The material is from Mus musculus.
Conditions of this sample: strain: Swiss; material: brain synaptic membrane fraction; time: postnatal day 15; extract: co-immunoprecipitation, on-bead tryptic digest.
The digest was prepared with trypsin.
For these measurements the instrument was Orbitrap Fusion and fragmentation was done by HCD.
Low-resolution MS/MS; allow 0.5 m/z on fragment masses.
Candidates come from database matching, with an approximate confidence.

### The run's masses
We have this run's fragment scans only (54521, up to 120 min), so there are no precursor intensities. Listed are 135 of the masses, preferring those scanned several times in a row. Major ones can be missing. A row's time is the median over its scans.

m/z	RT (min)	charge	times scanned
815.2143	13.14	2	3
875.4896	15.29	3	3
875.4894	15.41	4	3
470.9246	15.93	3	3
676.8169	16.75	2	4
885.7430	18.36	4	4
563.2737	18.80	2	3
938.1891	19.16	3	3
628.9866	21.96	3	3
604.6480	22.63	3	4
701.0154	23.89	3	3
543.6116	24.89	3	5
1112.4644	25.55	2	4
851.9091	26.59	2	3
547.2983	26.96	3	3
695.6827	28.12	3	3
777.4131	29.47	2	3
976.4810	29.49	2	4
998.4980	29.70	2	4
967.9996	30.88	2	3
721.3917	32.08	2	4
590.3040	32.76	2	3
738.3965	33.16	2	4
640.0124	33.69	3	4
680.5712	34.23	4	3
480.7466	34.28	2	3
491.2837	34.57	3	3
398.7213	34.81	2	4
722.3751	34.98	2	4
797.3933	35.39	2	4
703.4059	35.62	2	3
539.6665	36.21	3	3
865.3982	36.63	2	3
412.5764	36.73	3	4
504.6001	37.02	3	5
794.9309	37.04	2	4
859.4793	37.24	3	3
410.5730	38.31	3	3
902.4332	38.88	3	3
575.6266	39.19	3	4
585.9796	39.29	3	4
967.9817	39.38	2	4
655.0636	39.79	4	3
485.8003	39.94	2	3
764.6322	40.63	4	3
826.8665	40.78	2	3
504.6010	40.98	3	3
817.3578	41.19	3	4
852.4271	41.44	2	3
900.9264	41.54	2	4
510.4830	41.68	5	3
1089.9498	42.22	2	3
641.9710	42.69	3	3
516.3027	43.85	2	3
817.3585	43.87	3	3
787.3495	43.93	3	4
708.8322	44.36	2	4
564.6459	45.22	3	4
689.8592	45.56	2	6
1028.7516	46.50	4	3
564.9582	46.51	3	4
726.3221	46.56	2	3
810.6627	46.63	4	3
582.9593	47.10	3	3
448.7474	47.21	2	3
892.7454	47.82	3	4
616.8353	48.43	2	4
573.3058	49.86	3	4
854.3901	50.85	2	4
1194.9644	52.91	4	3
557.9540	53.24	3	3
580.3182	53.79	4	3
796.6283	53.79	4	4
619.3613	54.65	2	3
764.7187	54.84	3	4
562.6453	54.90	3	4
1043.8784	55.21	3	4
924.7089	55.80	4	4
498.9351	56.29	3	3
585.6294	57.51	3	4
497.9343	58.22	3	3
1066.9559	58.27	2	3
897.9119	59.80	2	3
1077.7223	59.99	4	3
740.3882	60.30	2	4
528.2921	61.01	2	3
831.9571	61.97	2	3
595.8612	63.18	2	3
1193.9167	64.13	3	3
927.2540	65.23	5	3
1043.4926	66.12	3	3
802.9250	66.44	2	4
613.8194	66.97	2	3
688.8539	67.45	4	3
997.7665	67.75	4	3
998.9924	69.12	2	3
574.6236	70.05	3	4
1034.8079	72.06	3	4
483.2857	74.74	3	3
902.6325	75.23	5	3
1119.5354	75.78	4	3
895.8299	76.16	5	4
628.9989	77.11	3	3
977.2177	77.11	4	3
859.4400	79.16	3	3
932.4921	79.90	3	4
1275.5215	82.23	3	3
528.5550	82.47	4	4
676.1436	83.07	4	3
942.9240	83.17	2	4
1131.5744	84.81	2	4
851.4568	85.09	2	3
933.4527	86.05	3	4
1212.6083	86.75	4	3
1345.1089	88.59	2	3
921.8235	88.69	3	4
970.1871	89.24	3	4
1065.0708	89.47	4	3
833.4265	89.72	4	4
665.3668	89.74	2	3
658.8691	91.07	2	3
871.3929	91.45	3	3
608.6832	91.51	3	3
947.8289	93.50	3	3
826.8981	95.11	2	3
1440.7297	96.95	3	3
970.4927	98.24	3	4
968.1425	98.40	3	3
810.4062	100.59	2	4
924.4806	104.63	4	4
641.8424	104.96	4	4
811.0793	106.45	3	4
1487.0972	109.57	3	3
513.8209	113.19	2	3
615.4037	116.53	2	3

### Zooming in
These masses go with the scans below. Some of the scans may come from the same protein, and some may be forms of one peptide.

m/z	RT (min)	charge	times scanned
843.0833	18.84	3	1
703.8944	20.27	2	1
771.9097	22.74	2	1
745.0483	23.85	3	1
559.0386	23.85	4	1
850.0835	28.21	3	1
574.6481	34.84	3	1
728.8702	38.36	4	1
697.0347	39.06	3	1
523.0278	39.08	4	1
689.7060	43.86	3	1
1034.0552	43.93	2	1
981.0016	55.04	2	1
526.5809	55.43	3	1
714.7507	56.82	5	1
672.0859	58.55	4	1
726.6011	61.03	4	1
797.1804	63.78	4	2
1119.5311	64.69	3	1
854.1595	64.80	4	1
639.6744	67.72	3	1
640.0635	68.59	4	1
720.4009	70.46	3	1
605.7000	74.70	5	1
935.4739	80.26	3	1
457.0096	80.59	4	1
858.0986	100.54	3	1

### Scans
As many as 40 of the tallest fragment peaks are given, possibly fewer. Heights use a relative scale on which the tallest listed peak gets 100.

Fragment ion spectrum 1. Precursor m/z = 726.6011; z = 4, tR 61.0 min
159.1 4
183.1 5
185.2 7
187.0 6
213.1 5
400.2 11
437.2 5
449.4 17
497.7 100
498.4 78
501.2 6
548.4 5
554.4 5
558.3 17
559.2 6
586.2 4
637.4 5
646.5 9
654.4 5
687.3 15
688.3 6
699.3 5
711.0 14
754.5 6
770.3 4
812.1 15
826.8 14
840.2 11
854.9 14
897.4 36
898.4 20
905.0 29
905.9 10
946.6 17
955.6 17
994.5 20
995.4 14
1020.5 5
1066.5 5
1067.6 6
Best hit: DFHGELALHSLAESDGETPPIEGPGATR
Match confidence: very high
Marked peaks: 501.2 is y5; 558.3 is y6; 687.3 is y7; 897.4 is y9; 449.4 is y9^2; 994.5 is y10; 497.7 is y10^2; 548.4 is y11^2; 1067.6 is y21^2; 400.2 is b3; 586.2 is b5; 699.3 is b6; 770.3 is b7; 1020.5 is b9; 554.4 is b10^2; 646.5 is b12^2; 711.0 is b13^2; 754.5 is b14^2; 812.1 is b15^2; 840.2 is b16^2; 905.0 is b17^2; 955.6 is b18^2; 946.6 is b18-H2O^2; 559.2 is y6 iso1; 688.3 is y7 iso1; 898.4 is y9 iso1; 995.4 is y10 iso1

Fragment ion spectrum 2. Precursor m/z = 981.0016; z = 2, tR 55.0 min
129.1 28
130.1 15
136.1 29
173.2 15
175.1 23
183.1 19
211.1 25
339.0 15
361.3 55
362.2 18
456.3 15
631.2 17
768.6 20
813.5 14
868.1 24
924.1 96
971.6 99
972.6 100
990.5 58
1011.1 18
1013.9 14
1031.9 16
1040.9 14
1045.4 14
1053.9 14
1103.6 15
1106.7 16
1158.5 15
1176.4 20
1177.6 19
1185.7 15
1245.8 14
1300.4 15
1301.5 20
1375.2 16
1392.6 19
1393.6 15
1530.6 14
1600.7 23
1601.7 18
Best hit: DRLALSEADSLVQSDVSR
Match confidence: high
Marked peaks: 175.1 is y1; 361.3 is y3; 990.5 is y9; 1176.4 is y11; 1392.6 is y13; 456.3 is b4; 1600.7 is b15; 1158.5 is y11-H2O; 362.2 is y3 iso1; 1393.6 is y13 iso1; 1601.7 is b15 iso1

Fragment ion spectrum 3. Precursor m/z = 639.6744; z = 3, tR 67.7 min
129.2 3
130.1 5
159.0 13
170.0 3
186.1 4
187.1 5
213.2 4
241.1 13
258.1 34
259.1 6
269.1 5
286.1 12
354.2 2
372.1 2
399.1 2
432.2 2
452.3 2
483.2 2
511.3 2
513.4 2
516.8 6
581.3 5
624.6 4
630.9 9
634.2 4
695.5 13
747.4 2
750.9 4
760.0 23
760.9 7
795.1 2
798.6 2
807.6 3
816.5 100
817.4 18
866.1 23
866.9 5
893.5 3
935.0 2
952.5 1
Best hit: WVLEEVEERTTLSGLR
Match confidence: very high
Marked peaks: 452.3 is y8^2; 516.8 is y9^2; 581.3 is y10^2; 630.9 is y11^2; 695.5 is y12^2; 760.0 is y13^2; 816.5 is y14^2; 866.1 is y15^2; 286.1 is b2; 750.9 is y13-H2O^2; 258.1 is a2; 159.0 is W immonium

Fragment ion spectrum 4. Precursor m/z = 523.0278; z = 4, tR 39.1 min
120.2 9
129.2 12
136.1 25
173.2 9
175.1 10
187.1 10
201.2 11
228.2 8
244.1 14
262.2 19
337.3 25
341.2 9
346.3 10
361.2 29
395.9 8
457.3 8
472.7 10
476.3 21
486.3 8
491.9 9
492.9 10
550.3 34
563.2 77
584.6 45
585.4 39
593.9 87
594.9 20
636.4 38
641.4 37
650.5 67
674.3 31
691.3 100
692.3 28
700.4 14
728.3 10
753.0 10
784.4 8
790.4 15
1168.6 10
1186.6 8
Best hit: KDRLALSEADSLVQSDVSR
Match confidence: very high
Marked peaks: 175.1 is y1; 262.2 is y2; 361.2 is y3; 476.3 is y4; 563.2 is y5; 691.3 is y6; 346.3 is y6^2; 790.4 is y7; 395.9 is y7^2; 244.1 is b2; 784.4 is b7; 457.3 is b8^2; 492.9 is b9^2; 550.3 is b10^2; 1186.6 is b11; 593.9 is b11^2; 650.5 is b12^2; 674.3 is y6-NH3; 1168.6 is b11-H2O; 641.4 is b12-H2O^2; 692.3 is y6 iso1

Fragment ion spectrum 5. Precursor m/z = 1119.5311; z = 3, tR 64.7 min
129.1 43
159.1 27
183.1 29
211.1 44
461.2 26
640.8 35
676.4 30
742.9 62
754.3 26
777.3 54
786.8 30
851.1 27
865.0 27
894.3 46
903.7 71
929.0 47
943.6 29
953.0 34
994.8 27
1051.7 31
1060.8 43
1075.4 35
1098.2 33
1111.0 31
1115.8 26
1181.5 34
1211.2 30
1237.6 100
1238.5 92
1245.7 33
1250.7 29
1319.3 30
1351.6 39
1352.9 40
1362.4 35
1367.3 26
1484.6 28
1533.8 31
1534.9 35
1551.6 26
Best hit: RLHSLSISSDTTADSFSSLNPEEQEALYMK
Match confidence: high
Marked peaks: 754.3 is y6; 1237.6 is y10; 1351.6 is y11; 1551.6 is y13; 894.3 is b8; 1484.6 is b14; 742.9 is b14^2; 786.8 is b15^2; 903.7 is b17^2; 1060.8 is b20^2; 851.1 is b16-H2O^2; 1051.7 is b20-H2O^2; 129.1 is a1 or y1-H2O; 676.4 is y11^2 or b6-H2O; 994.8 is y17^2 or b19-H2O^2; 1238.5 is y10 iso1

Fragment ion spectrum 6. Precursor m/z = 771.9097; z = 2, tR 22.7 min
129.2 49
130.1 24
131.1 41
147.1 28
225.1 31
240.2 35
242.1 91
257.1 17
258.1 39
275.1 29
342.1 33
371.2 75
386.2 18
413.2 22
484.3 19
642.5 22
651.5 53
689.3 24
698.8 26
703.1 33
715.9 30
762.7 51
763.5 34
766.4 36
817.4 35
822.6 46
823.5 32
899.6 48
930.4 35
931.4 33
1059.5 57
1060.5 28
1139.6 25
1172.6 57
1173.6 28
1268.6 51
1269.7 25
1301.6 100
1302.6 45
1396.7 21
Best hit: LQELELQREEQK
Match confidence: very high
Marked peaks: 147.1 is y1; 275.1 is y2; 689.3 is y5; 817.4 is y6; 930.4 is y7; 1059.5 is y8; 1172.6 is y9; 1301.6 is y10; 651.5 is y10^2; 242.1 is b2; 371.2 is b3; 484.3 is b4; 1139.6 is b9; 1268.6 is b10; 1396.7 is b11; 698.8 is b11^2; 257.1 is y2-H2O; 386.2 is y3-H2O; 642.5 is y10-H2O^2; 225.1 is b2-NH3; 762.7 is precursor-H2O^2; 1060.5 is y8 iso1; 1173.6 is y9 iso1; 1269.7 is b10 iso1; 1302.6 is y10 iso1

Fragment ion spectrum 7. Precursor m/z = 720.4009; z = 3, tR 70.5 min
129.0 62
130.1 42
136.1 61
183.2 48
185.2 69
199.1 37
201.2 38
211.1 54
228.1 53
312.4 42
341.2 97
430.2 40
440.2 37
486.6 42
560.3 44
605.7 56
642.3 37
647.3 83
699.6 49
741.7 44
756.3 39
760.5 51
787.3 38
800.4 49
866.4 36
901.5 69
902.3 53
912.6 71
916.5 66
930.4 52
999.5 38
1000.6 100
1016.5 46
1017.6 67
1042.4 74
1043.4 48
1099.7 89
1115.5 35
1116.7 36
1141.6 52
Best hit: SVDRALEEAAVTGVLSLSGRK with an M+1 precursor
Match confidence: high
Marked peaks: 560.3 is y5; 647.3 is y6; 760.5 is y7; 916.5 is y9; 1017.6 is y10; 1116.7 is y11; 642.3 is b6; 1042.4 is b10; 1141.6 is b11; 756.3 is b15^2; 800.4 is b16^2; 129.0 is y1-H2O; 440.2 is b4-H2O; 1043.4 is b10 iso1

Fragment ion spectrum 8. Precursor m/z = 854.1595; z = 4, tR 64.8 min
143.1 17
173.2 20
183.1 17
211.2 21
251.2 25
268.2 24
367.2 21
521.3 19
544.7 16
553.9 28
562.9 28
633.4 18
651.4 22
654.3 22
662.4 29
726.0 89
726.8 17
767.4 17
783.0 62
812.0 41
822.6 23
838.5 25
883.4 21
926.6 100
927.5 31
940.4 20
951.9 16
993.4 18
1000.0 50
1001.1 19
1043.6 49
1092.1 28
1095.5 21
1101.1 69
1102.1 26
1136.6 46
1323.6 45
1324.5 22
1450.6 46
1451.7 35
Best hit: LHSLSISSDTTADSFSSLNPEEQEALYMKGR
Match confidence: very high
Marked peaks: 654.3 is y5; 767.4 is y6; 838.5 is y7; 1095.5 is y9; 1450.6 is y12; 726.0 is y12^2; 783.0 is y13^2; 883.4 is y15^2; 926.6 is y16^2; 1000.0 is y17^2; 1043.6 is y18^2; 1101.1 is y19^2; 1136.6 is y20^2; 251.2 is b2; 651.4 is b6; 940.4 is b9; 521.3 is b10^2; 1092.1 is y19-H2O^2; 633.4 is b6-H2O; 562.9 is b11-H2O^2; 1451.7 is y12 iso1

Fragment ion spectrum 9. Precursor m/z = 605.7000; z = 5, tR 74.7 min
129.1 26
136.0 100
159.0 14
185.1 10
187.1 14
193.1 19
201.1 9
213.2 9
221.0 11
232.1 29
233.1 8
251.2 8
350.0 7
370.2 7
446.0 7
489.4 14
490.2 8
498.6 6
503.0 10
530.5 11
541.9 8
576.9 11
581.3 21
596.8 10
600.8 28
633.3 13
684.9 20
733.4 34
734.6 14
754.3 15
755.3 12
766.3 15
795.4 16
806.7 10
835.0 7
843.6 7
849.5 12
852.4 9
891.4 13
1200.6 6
Best hit: AGYGEYSEDVHLHTPPAPVLHFFLDGR
Match confidence: very high
Marked peaks: 232.1 is y2; 754.3 is y6; 891.4 is y7; 446.0 is y7^2; 503.0 is y8^2; 1200.6 is y10; 684.9 is y12^2; 733.4 is y13^2; 489.4 is y13^3; 852.4 is y15^2; 795.4 is y21^3; 129.1 is b2; 843.6 is y15-H2O^2; 136.0 is Y immonium

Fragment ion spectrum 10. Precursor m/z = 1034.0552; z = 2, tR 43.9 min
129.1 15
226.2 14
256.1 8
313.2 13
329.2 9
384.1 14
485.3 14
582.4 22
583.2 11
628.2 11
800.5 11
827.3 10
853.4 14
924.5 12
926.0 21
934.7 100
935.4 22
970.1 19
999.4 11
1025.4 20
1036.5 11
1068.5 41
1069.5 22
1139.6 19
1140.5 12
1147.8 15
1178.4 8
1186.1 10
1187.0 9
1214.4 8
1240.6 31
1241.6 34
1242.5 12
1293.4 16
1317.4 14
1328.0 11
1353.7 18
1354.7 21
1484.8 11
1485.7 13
Best hit: KAPGTQMLTAGSASALPGVGPR
Match confidence: very high
Marked peaks: 329.2 is y3; 485.3 is y5; 582.4 is y6; 853.4 is y9; 924.5 is y10; 1068.5 is y12; 1139.6 is y13; 1240.6 is y14; 1353.7 is y15; 1484.8 is y16; 934.7 is y20^2; 970.1 is y21^2; 827.3 is b8; 999.4 is b10; 1485.7 is b16; 1354.7 is b15-H2O; 1069.5 is y12 iso1; 1140.5 is y13 iso1

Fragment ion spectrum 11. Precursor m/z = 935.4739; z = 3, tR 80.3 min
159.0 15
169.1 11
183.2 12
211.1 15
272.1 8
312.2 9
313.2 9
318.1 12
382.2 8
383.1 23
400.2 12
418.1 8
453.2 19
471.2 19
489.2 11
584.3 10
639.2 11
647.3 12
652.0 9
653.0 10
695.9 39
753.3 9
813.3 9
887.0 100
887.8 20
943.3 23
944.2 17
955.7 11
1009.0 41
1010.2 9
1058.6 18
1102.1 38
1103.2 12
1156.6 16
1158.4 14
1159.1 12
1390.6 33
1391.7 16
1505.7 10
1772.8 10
Best hit: SASATALSVMIPAVDPHGGSPLASPMSPR
Match confidence: very high
Marked peaks: 272.1 is y2; 955.7 is y9; 1156.6 is y12; 647.3 is y13^2; 1390.6 is y14; 695.9 is y14^2; 1505.7 is y15; 753.3 is y15^2; 1772.8 is y18; 887.0 is y18^2; 943.3 is y19^2; 1009.0 is y20^2; 1058.6 is y21^2; 1102.1 is y22^2; 159.0 is b2; 418.1 is b5; 489.2 is b6; 400.2 is b5-H2O; 471.2 is b6-H2O; 584.3 is b7-H2O; 1158.4 is b25^2 or y23^2; 1391.7 is y14 iso1

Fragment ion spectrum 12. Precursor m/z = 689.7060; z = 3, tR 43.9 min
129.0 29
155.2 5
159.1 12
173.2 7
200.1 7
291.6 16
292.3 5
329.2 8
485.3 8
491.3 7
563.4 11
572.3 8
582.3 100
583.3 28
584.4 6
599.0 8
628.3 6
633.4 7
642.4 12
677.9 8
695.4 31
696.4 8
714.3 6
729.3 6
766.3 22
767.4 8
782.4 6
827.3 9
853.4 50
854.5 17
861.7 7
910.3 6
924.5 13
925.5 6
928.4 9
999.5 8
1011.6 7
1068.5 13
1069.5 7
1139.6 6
Same neutral mass as scan 10, at another charge and at about the same time. The peaks in common include scan 10's b10, y3, y5, y6, y9, y10, y12 and y13.
Best hit: KAPGTQMLTAGSASALPGVGPR
Match confidence: very high
Marked peaks: 329.2 is y3; 485.3 is y5; 582.3 is y6; 291.6 is y6^2; 695.4 is y7; 766.3 is y8; 853.4 is y9; 924.5 is y10; 1011.6 is y11; 1068.5 is y12; 1139.6 is y13; 200.1 is b2; 292.3 is b6^2; 714.3 is b7; 827.3 is b8; 928.4 is b9; 999.5 is b10; 572.3 is b12^2; 563.4 is b12-H2O^2; 599.0 is b13-H2O^2; 642.4 is b14-H2O^2; 696.4 is y7 iso1; 767.4 is y8 iso1; 854.5 is y9 iso1; 1069.5 is y12 iso1

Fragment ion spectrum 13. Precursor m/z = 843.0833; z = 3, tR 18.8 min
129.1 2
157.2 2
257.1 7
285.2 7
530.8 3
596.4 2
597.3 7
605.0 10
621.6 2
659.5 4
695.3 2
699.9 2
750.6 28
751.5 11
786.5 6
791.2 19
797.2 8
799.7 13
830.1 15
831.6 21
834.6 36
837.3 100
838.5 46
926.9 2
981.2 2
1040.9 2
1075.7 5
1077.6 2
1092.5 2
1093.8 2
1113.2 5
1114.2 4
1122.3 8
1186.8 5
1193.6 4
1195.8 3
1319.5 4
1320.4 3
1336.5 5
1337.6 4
Best hit: HFGSTESITDEDGGRRSPAVRPR
Match confidence: high
Marked peaks: 605.0 is y11^2; 834.6 is y15^2; 1093.8 is y20^2; 1122.3 is y21^2; 1195.8 is y22^2; 285.2 is b2; 659.5 is b6; 1075.7 is b10; 1319.5 is b12; 530.8 is b15^3; 157.2 is y1-H2O; 1113.2 is y21-H2O^2; 786.5 is b15-H2O^2; 257.1 is a2; 831.6 is a8; 837.3 is precursor-H2O^3; 1320.4 is b12 iso1

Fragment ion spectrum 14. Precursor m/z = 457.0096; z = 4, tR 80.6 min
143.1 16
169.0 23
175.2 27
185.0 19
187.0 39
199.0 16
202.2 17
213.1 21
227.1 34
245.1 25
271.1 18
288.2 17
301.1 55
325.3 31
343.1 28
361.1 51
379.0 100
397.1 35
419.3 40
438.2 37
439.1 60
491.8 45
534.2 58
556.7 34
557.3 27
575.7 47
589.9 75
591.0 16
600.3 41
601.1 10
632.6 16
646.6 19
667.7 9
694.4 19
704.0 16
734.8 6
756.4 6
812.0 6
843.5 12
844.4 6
Best hit: AARADDLLRPVLDMLR
Match confidence: very high
Marked peaks: 175.2 is y1; 288.2 is y2; 419.3 is y3; 534.2 is y4; 843.5 is y7; 556.7 is y9^2; 143.1 is b2; 600.3 is b6; 491.8 is b9^2; 589.9 is b11^2; 646.6 is b12^2; 704.0 is b13^2; 271.1 is a3 or y2-NH3; 844.4 is y7 iso1

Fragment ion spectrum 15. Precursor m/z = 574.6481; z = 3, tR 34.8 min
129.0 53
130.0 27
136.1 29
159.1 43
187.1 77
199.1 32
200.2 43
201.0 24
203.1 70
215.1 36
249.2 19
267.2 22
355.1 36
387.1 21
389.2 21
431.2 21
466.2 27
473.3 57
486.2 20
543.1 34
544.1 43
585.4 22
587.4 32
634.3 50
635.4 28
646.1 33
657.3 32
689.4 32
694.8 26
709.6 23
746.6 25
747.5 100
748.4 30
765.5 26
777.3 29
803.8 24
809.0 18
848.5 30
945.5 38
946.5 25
Best hit: AQHEPTLPTLSFRPK
Match confidence: very high
Marked peaks: 634.3 is y5; 747.5 is y6; 848.5 is y7; 945.5 is y8; 473.3 is y8^2; 200.2 is b2; 466.2 is b4; 777.3 is b7; 389.2 is b7^2; 129.0 is y1-H2O; 635.4 is y5 iso1; 748.4 is y6 iso1; 946.5 is y8 iso1

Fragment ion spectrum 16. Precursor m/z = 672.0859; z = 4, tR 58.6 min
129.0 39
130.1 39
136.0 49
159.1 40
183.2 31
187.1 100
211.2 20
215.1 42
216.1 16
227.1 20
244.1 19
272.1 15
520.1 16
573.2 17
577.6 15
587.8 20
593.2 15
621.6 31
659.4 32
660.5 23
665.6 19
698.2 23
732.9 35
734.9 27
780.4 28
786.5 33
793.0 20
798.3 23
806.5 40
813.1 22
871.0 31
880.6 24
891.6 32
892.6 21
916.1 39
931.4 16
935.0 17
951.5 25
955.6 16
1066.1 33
Best hit: TLNPEFNEEFFYDIKHSDLAKK
Match confidence: very high
Marked peaks: 659.4 is y11^2; 732.9 is y12^2; 806.5 is y13^2; 871.0 is y14^2; 1066.1 is y17^2; 786.5 is y19^3; 215.1 is b2; 880.6 is b14^2; 129.0 is y1-H2O; 187.1 is a2; 798.3 is y7 or b7-H2O; 136.0 is Y immonium

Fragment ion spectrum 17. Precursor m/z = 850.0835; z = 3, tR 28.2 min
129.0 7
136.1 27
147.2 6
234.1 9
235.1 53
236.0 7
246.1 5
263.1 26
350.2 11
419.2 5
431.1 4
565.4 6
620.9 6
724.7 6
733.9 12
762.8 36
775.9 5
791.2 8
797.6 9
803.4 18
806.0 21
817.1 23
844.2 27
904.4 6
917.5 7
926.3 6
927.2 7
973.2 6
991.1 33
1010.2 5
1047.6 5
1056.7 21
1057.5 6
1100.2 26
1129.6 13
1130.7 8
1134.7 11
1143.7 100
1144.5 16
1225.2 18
Best hit: VYSSMEQLSQHEPKTPVSASGASK
Match confidence: very high
Marked peaks: 147.2 is y1; 234.1 is y2; 803.4 is y9; 904.4 is y10; 1129.6 is y12; 565.4 is y12^2; 806.0 is y16^2; 926.3 is y18^2; 991.1 is y19^2; 1056.7 is y20^2; 1100.2 is y21^2; 733.9 is y21^3; 1143.7 is y22^2; 1225.2 is y23^2; 817.1 is y23^3; 263.1 is b2; 350.2 is b3; 129.0 is y1-H2O; 431.1 is y5-H2O; 620.9 is y13-H2O^2; 917.5 is y18-H2O^2; 1047.6 is y20-H2O^2; 1134.7 is y22-H2O^2; 419.2 is b4-H2O; 235.1 is a2; 762.8 is y15^2 or y22^3; 844.2 is precursor-H2O^3; 136.1 is Y immonium; 1130.7 is y12 iso1

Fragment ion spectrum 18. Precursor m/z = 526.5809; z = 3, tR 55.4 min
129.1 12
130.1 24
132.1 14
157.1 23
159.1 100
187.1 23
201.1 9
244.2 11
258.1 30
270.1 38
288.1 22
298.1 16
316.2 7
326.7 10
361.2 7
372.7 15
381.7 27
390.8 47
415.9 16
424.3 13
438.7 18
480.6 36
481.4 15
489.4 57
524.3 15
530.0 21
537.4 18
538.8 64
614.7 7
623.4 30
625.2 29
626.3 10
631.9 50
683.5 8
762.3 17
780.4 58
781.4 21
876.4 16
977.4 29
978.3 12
Best hit: EWWVTNHTYWR
Match confidence: very high
Marked peaks: 361.2 is y2; 524.3 is y3; 625.2 is y4; 762.3 is y5; 381.7 is y5^2; 876.4 is y6; 438.7 is y6^2; 977.4 is y7; 489.4 is y7^2; 326.7 is y7^3; 538.8 is y8^2; 631.9 is y9^2; 316.2 is b2; 157.1 is y1-H2O; 372.7 is y5-H2O^2; 298.1 is b2-H2O; 288.1 is a2; 159.1 is W immonium; 626.3 is y4 iso1; 978.3 is y7 iso1

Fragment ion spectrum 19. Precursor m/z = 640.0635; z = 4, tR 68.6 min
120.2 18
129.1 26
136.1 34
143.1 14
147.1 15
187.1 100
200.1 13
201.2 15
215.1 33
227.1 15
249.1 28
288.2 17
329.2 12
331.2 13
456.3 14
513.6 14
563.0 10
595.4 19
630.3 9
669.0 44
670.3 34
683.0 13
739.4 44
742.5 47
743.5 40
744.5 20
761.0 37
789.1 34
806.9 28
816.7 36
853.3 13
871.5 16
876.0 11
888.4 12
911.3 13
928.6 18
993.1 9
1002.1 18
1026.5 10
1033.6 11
Compared with scan 16, the neutral mass is about 128.09 Da lighter. Recurring here: that scan's b2. Moved by the same mass, divided by the ion's charge: that scan's y11^2 to 595.4 (y10^2 here), y12^2 to 669.0 (y11^2 here), y13^2 to 742.5 (y12^2 here), y14^2 to 806.9 (y13^2 here), y17^2 to 1002.1 (y16^2 here).
Best hit: TLNPEFNEEFFYDIKHSDLAK
Match confidence: very high
Marked peaks: 147.1 is y1; 331.2 is y3; 670.3 is y6; 911.3 is y8; 456.3 is y8^2; 1026.5 is y9; 595.4 is y10^2; 669.0 is y11^2; 742.5 is y12^2; 806.9 is y13^2; 928.6 is y15^2; 1002.1 is y16^2; 215.1 is b2; 329.2 is b3; 129.1 is y1-H2O; 200.1 is y2-H2O; 201.2 is y2-NH3; 993.1 is y16-H2O^2; 187.1 is a2; 871.5 is y14^2 or b14-H2O^2; 120.2 is F immonium; 136.1 is Y immonium

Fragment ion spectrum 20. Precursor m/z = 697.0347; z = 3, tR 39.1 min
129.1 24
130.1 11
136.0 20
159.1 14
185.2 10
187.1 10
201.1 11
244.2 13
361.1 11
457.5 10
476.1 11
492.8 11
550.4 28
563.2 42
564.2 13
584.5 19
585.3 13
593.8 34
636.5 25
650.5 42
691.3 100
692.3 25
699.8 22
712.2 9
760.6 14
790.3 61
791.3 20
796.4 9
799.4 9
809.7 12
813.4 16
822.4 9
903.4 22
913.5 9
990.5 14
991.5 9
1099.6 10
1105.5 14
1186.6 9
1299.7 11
Same neutral mass as scan 4, in a different charge state and at about the same time. The peaks in common include that scan's b11, b11^2, b12^2, y3, y4, y5, y6 and y7.
Best hit: KDRLALSEADSLVQSDVSR
Match confidence: very high
Marked peaks: 361.1 is y3; 476.1 is y4; 563.2 is y5; 691.3 is y6; 790.3 is y7; 903.4 is y8; 990.5 is y9; 1105.5 is y10; 201.1 is b3^2; 913.5 is b8; 457.5 is b8^2; 492.8 is b9^2; 1099.6 is b10; 550.4 is b10^2; 1186.6 is b11; 593.8 is b11^2; 1299.7 is b12; 650.5 is b12^2; 699.8 is b13^2; 244.2 is b2 or y2-H2O; 564.2 is y5 iso1; 692.3 is y6 iso1; 791.3 is y7 iso1; 991.5 is y9 iso1

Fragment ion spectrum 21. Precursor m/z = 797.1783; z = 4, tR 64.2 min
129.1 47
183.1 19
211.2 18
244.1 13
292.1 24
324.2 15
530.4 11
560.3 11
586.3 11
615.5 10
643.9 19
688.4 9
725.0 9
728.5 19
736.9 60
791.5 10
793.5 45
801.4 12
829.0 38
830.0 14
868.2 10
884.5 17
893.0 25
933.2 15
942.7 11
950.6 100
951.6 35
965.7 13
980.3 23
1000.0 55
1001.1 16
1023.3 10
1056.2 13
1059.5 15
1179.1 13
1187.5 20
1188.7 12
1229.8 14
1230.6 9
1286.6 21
Best hit: YKPIILTDDQVDQALWEEQVLQKERK
Match confidence: very high
Marked peaks: 560.3 is y4; 688.4 is y5; 801.4 is y6; 736.9 is y11^2; 793.5 is y12^2; 829.0 is y13^2; 893.0 is y14^2; 1000.0 is y16^2; 1179.1 is y19^2; 1229.8 is y20^2; 933.2 is y23^3; 965.7 is y24^3; 292.1 is b2; 615.5 is b5; 728.5 is b6; 1059.5 is b9; 530.4 is b9^2; 1187.5 is b10; 129.1 is y1-H2O; 643.9 is b11^2 or y10^2; 884.5 is y14-NH3^2 or y14-H2O^2; 950.6 is y15^2 or b16^2; 1286.6 is y10 or b11; 1188.7 is b10 iso1

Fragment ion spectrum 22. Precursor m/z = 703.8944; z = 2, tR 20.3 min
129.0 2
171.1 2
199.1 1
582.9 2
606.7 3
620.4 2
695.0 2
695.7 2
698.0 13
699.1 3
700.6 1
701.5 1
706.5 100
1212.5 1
Best hit: no confident match

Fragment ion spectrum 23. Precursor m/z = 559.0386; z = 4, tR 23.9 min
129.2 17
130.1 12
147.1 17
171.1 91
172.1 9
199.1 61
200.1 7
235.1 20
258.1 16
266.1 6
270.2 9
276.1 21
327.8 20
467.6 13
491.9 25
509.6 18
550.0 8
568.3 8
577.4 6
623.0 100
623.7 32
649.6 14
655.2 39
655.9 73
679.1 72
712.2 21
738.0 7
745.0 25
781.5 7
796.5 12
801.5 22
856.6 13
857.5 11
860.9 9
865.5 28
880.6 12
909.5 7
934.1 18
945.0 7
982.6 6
Best hit: VVAPHQLHSEANERLFEEK
Match confidence: very high
Marked peaks: 147.1 is y1; 276.1 is y2; 568.3 is y9^2; 745.0 is y12^2; 801.5 is y13^2; 577.4 is y14^3; 934.1 is y15^2; 623.0 is y15^3; 982.6 is y16^2; 655.2 is y16^3; 679.1 is y17^3; 712.2 is y18^3; 199.1 is b2; 270.2 is b3; 550.0 is b10^2; 129.2 is y1-H2O; 258.1 is y2-H2O; 856.6 is y14-H2O^2; 171.1 is a2; 865.5 is y14^2 or b8-NH3

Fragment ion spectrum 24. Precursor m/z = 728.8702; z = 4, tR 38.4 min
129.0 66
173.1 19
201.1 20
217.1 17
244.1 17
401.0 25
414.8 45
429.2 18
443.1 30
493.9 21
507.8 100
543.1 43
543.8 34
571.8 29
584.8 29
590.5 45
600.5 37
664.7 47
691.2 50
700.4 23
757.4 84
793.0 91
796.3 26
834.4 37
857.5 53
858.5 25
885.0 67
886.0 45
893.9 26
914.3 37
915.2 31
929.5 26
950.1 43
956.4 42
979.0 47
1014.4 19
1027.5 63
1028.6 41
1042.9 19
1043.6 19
Best hit: RFWSGGHGEAGGEAGGATTVAVKPGLWTR
Match confidence: very high
Marked peaks: 429.2 is y7^2; 956.4 is y8; 1027.5 is y9; 914.3 is y19^2; 950.1 is y20^2; 1042.9 is y22^2; 691.2 is b6; 414.8 is b7^2; 443.1 is b8^2; 507.8 is b9^2; 543.1 is b10^2; 571.8 is b11^2; 600.5 is b12^2; 893.9 is b19^2; 979.0 is b21^2; 834.4 is b18-H2O^2; 129.0 is a1; 664.7 is b13^2 or y12^2; 700.4 is b14^2 or y13^2; 757.4 is y15^2 or b16^2; 793.0 is b17^2 or y16^2; 857.5 is y7 or y17^2; 1014.4 is b9 or y21^2

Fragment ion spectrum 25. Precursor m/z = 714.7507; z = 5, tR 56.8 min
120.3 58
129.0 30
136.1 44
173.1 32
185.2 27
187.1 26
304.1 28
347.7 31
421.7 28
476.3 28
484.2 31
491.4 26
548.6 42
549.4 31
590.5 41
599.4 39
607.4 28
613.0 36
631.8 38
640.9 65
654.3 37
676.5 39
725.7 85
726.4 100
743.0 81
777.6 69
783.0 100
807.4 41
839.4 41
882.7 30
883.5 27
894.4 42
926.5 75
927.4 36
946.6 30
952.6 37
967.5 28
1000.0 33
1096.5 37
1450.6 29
Compared with scan 8, this peptide measures about 156.11 Da heavier. The peaks in common include scan 8's y5, y12, y16^2 and y17^2. Shifted by that mass, divided by the ion's charge: that scan's b6 to 807.4 (b7 here), b9 to 1096.5 (b10 here), b10^2 to 599.4 (b11^2 here).
Best hit: RLHSLSISSDTTADSFSSLNPEEQEALYMKGR
Match confidence: very high
Marked peaks: 654.3 is y5; 967.5 is y8; 613.0 is y10^2; 1450.6 is y12; 839.4 is y14^2; 882.7 is y15^2; 926.5 is y16^2; 1000.0 is y17^2; 607.4 is b5; 304.1 is b5^2; 347.7 is b6^2; 807.4 is b7; 894.4 is b8; 1096.5 is b10; 599.4 is b11^2; 743.0 is b14^2; 631.8 is b18^3; 476.3 is b4-H2O; 129.0 is a1; 491.4 is y4 or b9^2; 548.6 is b10^2 or y9^2; 783.0 is b22^3 or y13^2; 120.3 is F immonium; 136.1 is Y immonium

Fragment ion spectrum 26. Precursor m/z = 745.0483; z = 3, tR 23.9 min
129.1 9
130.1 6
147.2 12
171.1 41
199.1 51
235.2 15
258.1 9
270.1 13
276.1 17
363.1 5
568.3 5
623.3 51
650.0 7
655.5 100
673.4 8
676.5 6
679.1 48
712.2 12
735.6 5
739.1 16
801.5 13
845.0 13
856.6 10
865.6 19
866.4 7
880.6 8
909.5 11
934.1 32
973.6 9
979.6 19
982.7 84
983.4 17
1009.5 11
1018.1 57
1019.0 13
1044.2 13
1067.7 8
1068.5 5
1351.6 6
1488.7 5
Same neutral mass as scan 23, in a different charge state and at about the same time. Shared peaks include scan 23's y9^2, y13^2, y15^2, y15^3, y16^2, y16^3, y17^3 and y18^3.
Best hit: VVAPHQLHSEANERLFEEK
Match confidence: very high
Marked peaks: 147.2 is y1; 276.1 is y2; 568.3 is y9^2; 1351.6 is y11; 676.5 is y11^2; 1488.7 is y12; 801.5 is y13^2; 865.6 is y14^2; 934.1 is y15^2; 623.3 is y15^3; 982.7 is y16^2; 655.5 is y16^3; 1018.1 is y17^2; 679.1 is y17^3; 1067.7 is y18^2; 712.2 is y18^3; 199.1 is b2; 270.1 is b3; 979.6 is b17^2; 1044.2 is b18^2; 129.1 is y1-H2O; 258.1 is y2-H2O; 735.6 is y12-H2O^2; 856.6 is y14-H2O^2; 973.6 is y16-H2O^2; 171.1 is a2; 739.1 is precursor-H2O^3

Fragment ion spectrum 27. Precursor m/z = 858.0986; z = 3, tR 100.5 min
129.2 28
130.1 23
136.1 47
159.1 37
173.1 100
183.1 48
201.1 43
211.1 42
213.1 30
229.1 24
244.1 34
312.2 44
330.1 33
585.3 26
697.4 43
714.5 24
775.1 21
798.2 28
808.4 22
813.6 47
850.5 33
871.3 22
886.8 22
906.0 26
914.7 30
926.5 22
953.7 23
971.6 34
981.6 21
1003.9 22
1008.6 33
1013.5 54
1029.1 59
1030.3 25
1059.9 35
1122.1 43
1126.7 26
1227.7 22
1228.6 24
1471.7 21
Best hit: SIEWDLEDLDETISIVEANPRK
Match confidence: very high
Marked peaks: 585.3 is y5; 714.5 is y6; 813.6 is y7; 926.5 is y8; 1013.5 is y9; 1126.7 is y10; 1227.7 is y11; 1471.7 is y13; 850.5 is y15^2; 914.7 is y16^2; 971.6 is y17^2; 1029.1 is y18^2; 1122.1 is y19^2; 201.1 is b2; 330.1 is b3; 129.2 is y1-H2O; 906.0 is y16-H2O^2; 183.1 is b2-H2O; 312.2 is b3-H2O; 871.3 is b15-H2O^2; 173.1 is a2; 159.1 is W immonium

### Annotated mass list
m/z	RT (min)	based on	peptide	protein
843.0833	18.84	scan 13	HFGSTESITDEDGGRRSPAVRPR	Mast1
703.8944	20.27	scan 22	unknown	-
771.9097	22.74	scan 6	LQELELQREEQK	Akap17a
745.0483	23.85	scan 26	VVAPHQLHSEANERLFEEK	Timm29
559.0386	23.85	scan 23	VVAPHQLHSEANERLFEEK	Timm29
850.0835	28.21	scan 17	VYSSMEQLSQHEPKTPVSASGASK	Mast1
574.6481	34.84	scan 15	AQHEPTLPTLSFRPK	Trim46
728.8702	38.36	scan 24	RFWSGGHGEAGGEAGGATTVAVKPGLWTR	Timm29
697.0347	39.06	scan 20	KDRLALSEADSLVQSDVSR	Timm29
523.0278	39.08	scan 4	KDRLALSEADSLVQSDVSR	Timm29
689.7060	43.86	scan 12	KAPGTQMLTAGSASALPGVGPR	Osbpl7
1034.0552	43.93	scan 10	KAPGTQMLTAGSASALPGVGPR	Osbpl7
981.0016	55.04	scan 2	DRLALSEADSLVQSDVSR	Timm29
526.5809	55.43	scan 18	EWWVTNHTYWR	Osbpl7
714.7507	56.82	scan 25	RLHSLSISSDTTADSFSSLNPEEQEALYMKGR	Osbpl7
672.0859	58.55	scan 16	TLNPEFNEEFFYDIKHSDLAKK	Rph3a
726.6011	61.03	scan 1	DFHGELALHSLAESDGETPPIEGPGATR	Mast1
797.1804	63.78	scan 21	YKPIILTDDQVDQALWEEQVLQKERK	Timm29
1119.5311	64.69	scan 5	RLHSLSISSDTTADSFSSLNPEEQEALYMK	Osbpl7
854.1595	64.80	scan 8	LHSLSISSDTTADSFSSLNPEEQEALYMKGR	Osbpl7
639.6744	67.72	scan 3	WVLEEVEERTTLSGLR	Mast1
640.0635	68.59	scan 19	TLNPEFNEEFFYDIKHSDLAK	Rph3a
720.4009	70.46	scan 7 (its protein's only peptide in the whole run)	SVDRALEEAAVTGVLSLSGRK with an M+1 precursor	Lrch3 (rests on one peptide)
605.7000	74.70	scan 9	AGYGEYSEDVHLHTPPAPVLHFFLDGR	Trim46
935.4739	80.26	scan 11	SASATALSVMIPAVDPHGGSPLASPMSPR	Mast1
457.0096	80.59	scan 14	AARADDLLRPVLDMLR	Akap17a
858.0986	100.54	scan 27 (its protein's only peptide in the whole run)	SIEWDLEDLDETISIVEANPRK	Stx6 (rests on one peptide)

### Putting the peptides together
- Scans 1, 3, 11, 13 and 17: 5 peptides of Microtubule-associated serine/threonine-protein kinase 1 (Mast1, Q9R1L5). These scans cover residues 136-158, 716-739, 914-942, 1299-1326 and 1481-1496 of its 1570 residues.
- Scans 2, 4, 20, 21, 23, 24 and 26: 5 peptides of Mitochondrial import inner membrane translocase subunit Tim29 (Timm29, Q8BGX2). These scans cover residues 8-36 and 204-266 of its 266 residues.
- Scans 5, 8, 10, 12, 18 and 25: 5 peptides of Oxysterol-binding protein (Osbpl7, A2A716). These scans cover residues 155-176, 346-377 and 811-821 of its 837 residues.
- Scans 6 and 14: 2 peptides of A-kinase anchoring protein 17A (Akap17a, A0AAA9WW07). These scans cover residues 334-345 and 523-538 of its 717 residues.
- Scans 9 and 15: 2 peptides of Tripartite motif-containing protein 46 (Trim46, Q7TNM2). These scans cover residues 209-223 and 512-538 of its 759 residues.
- Scans 16 and 19: 2 peptides of Rabphilin-3A (Rph3a, P47708). These scans cover residues 599-620 of its 681 residues.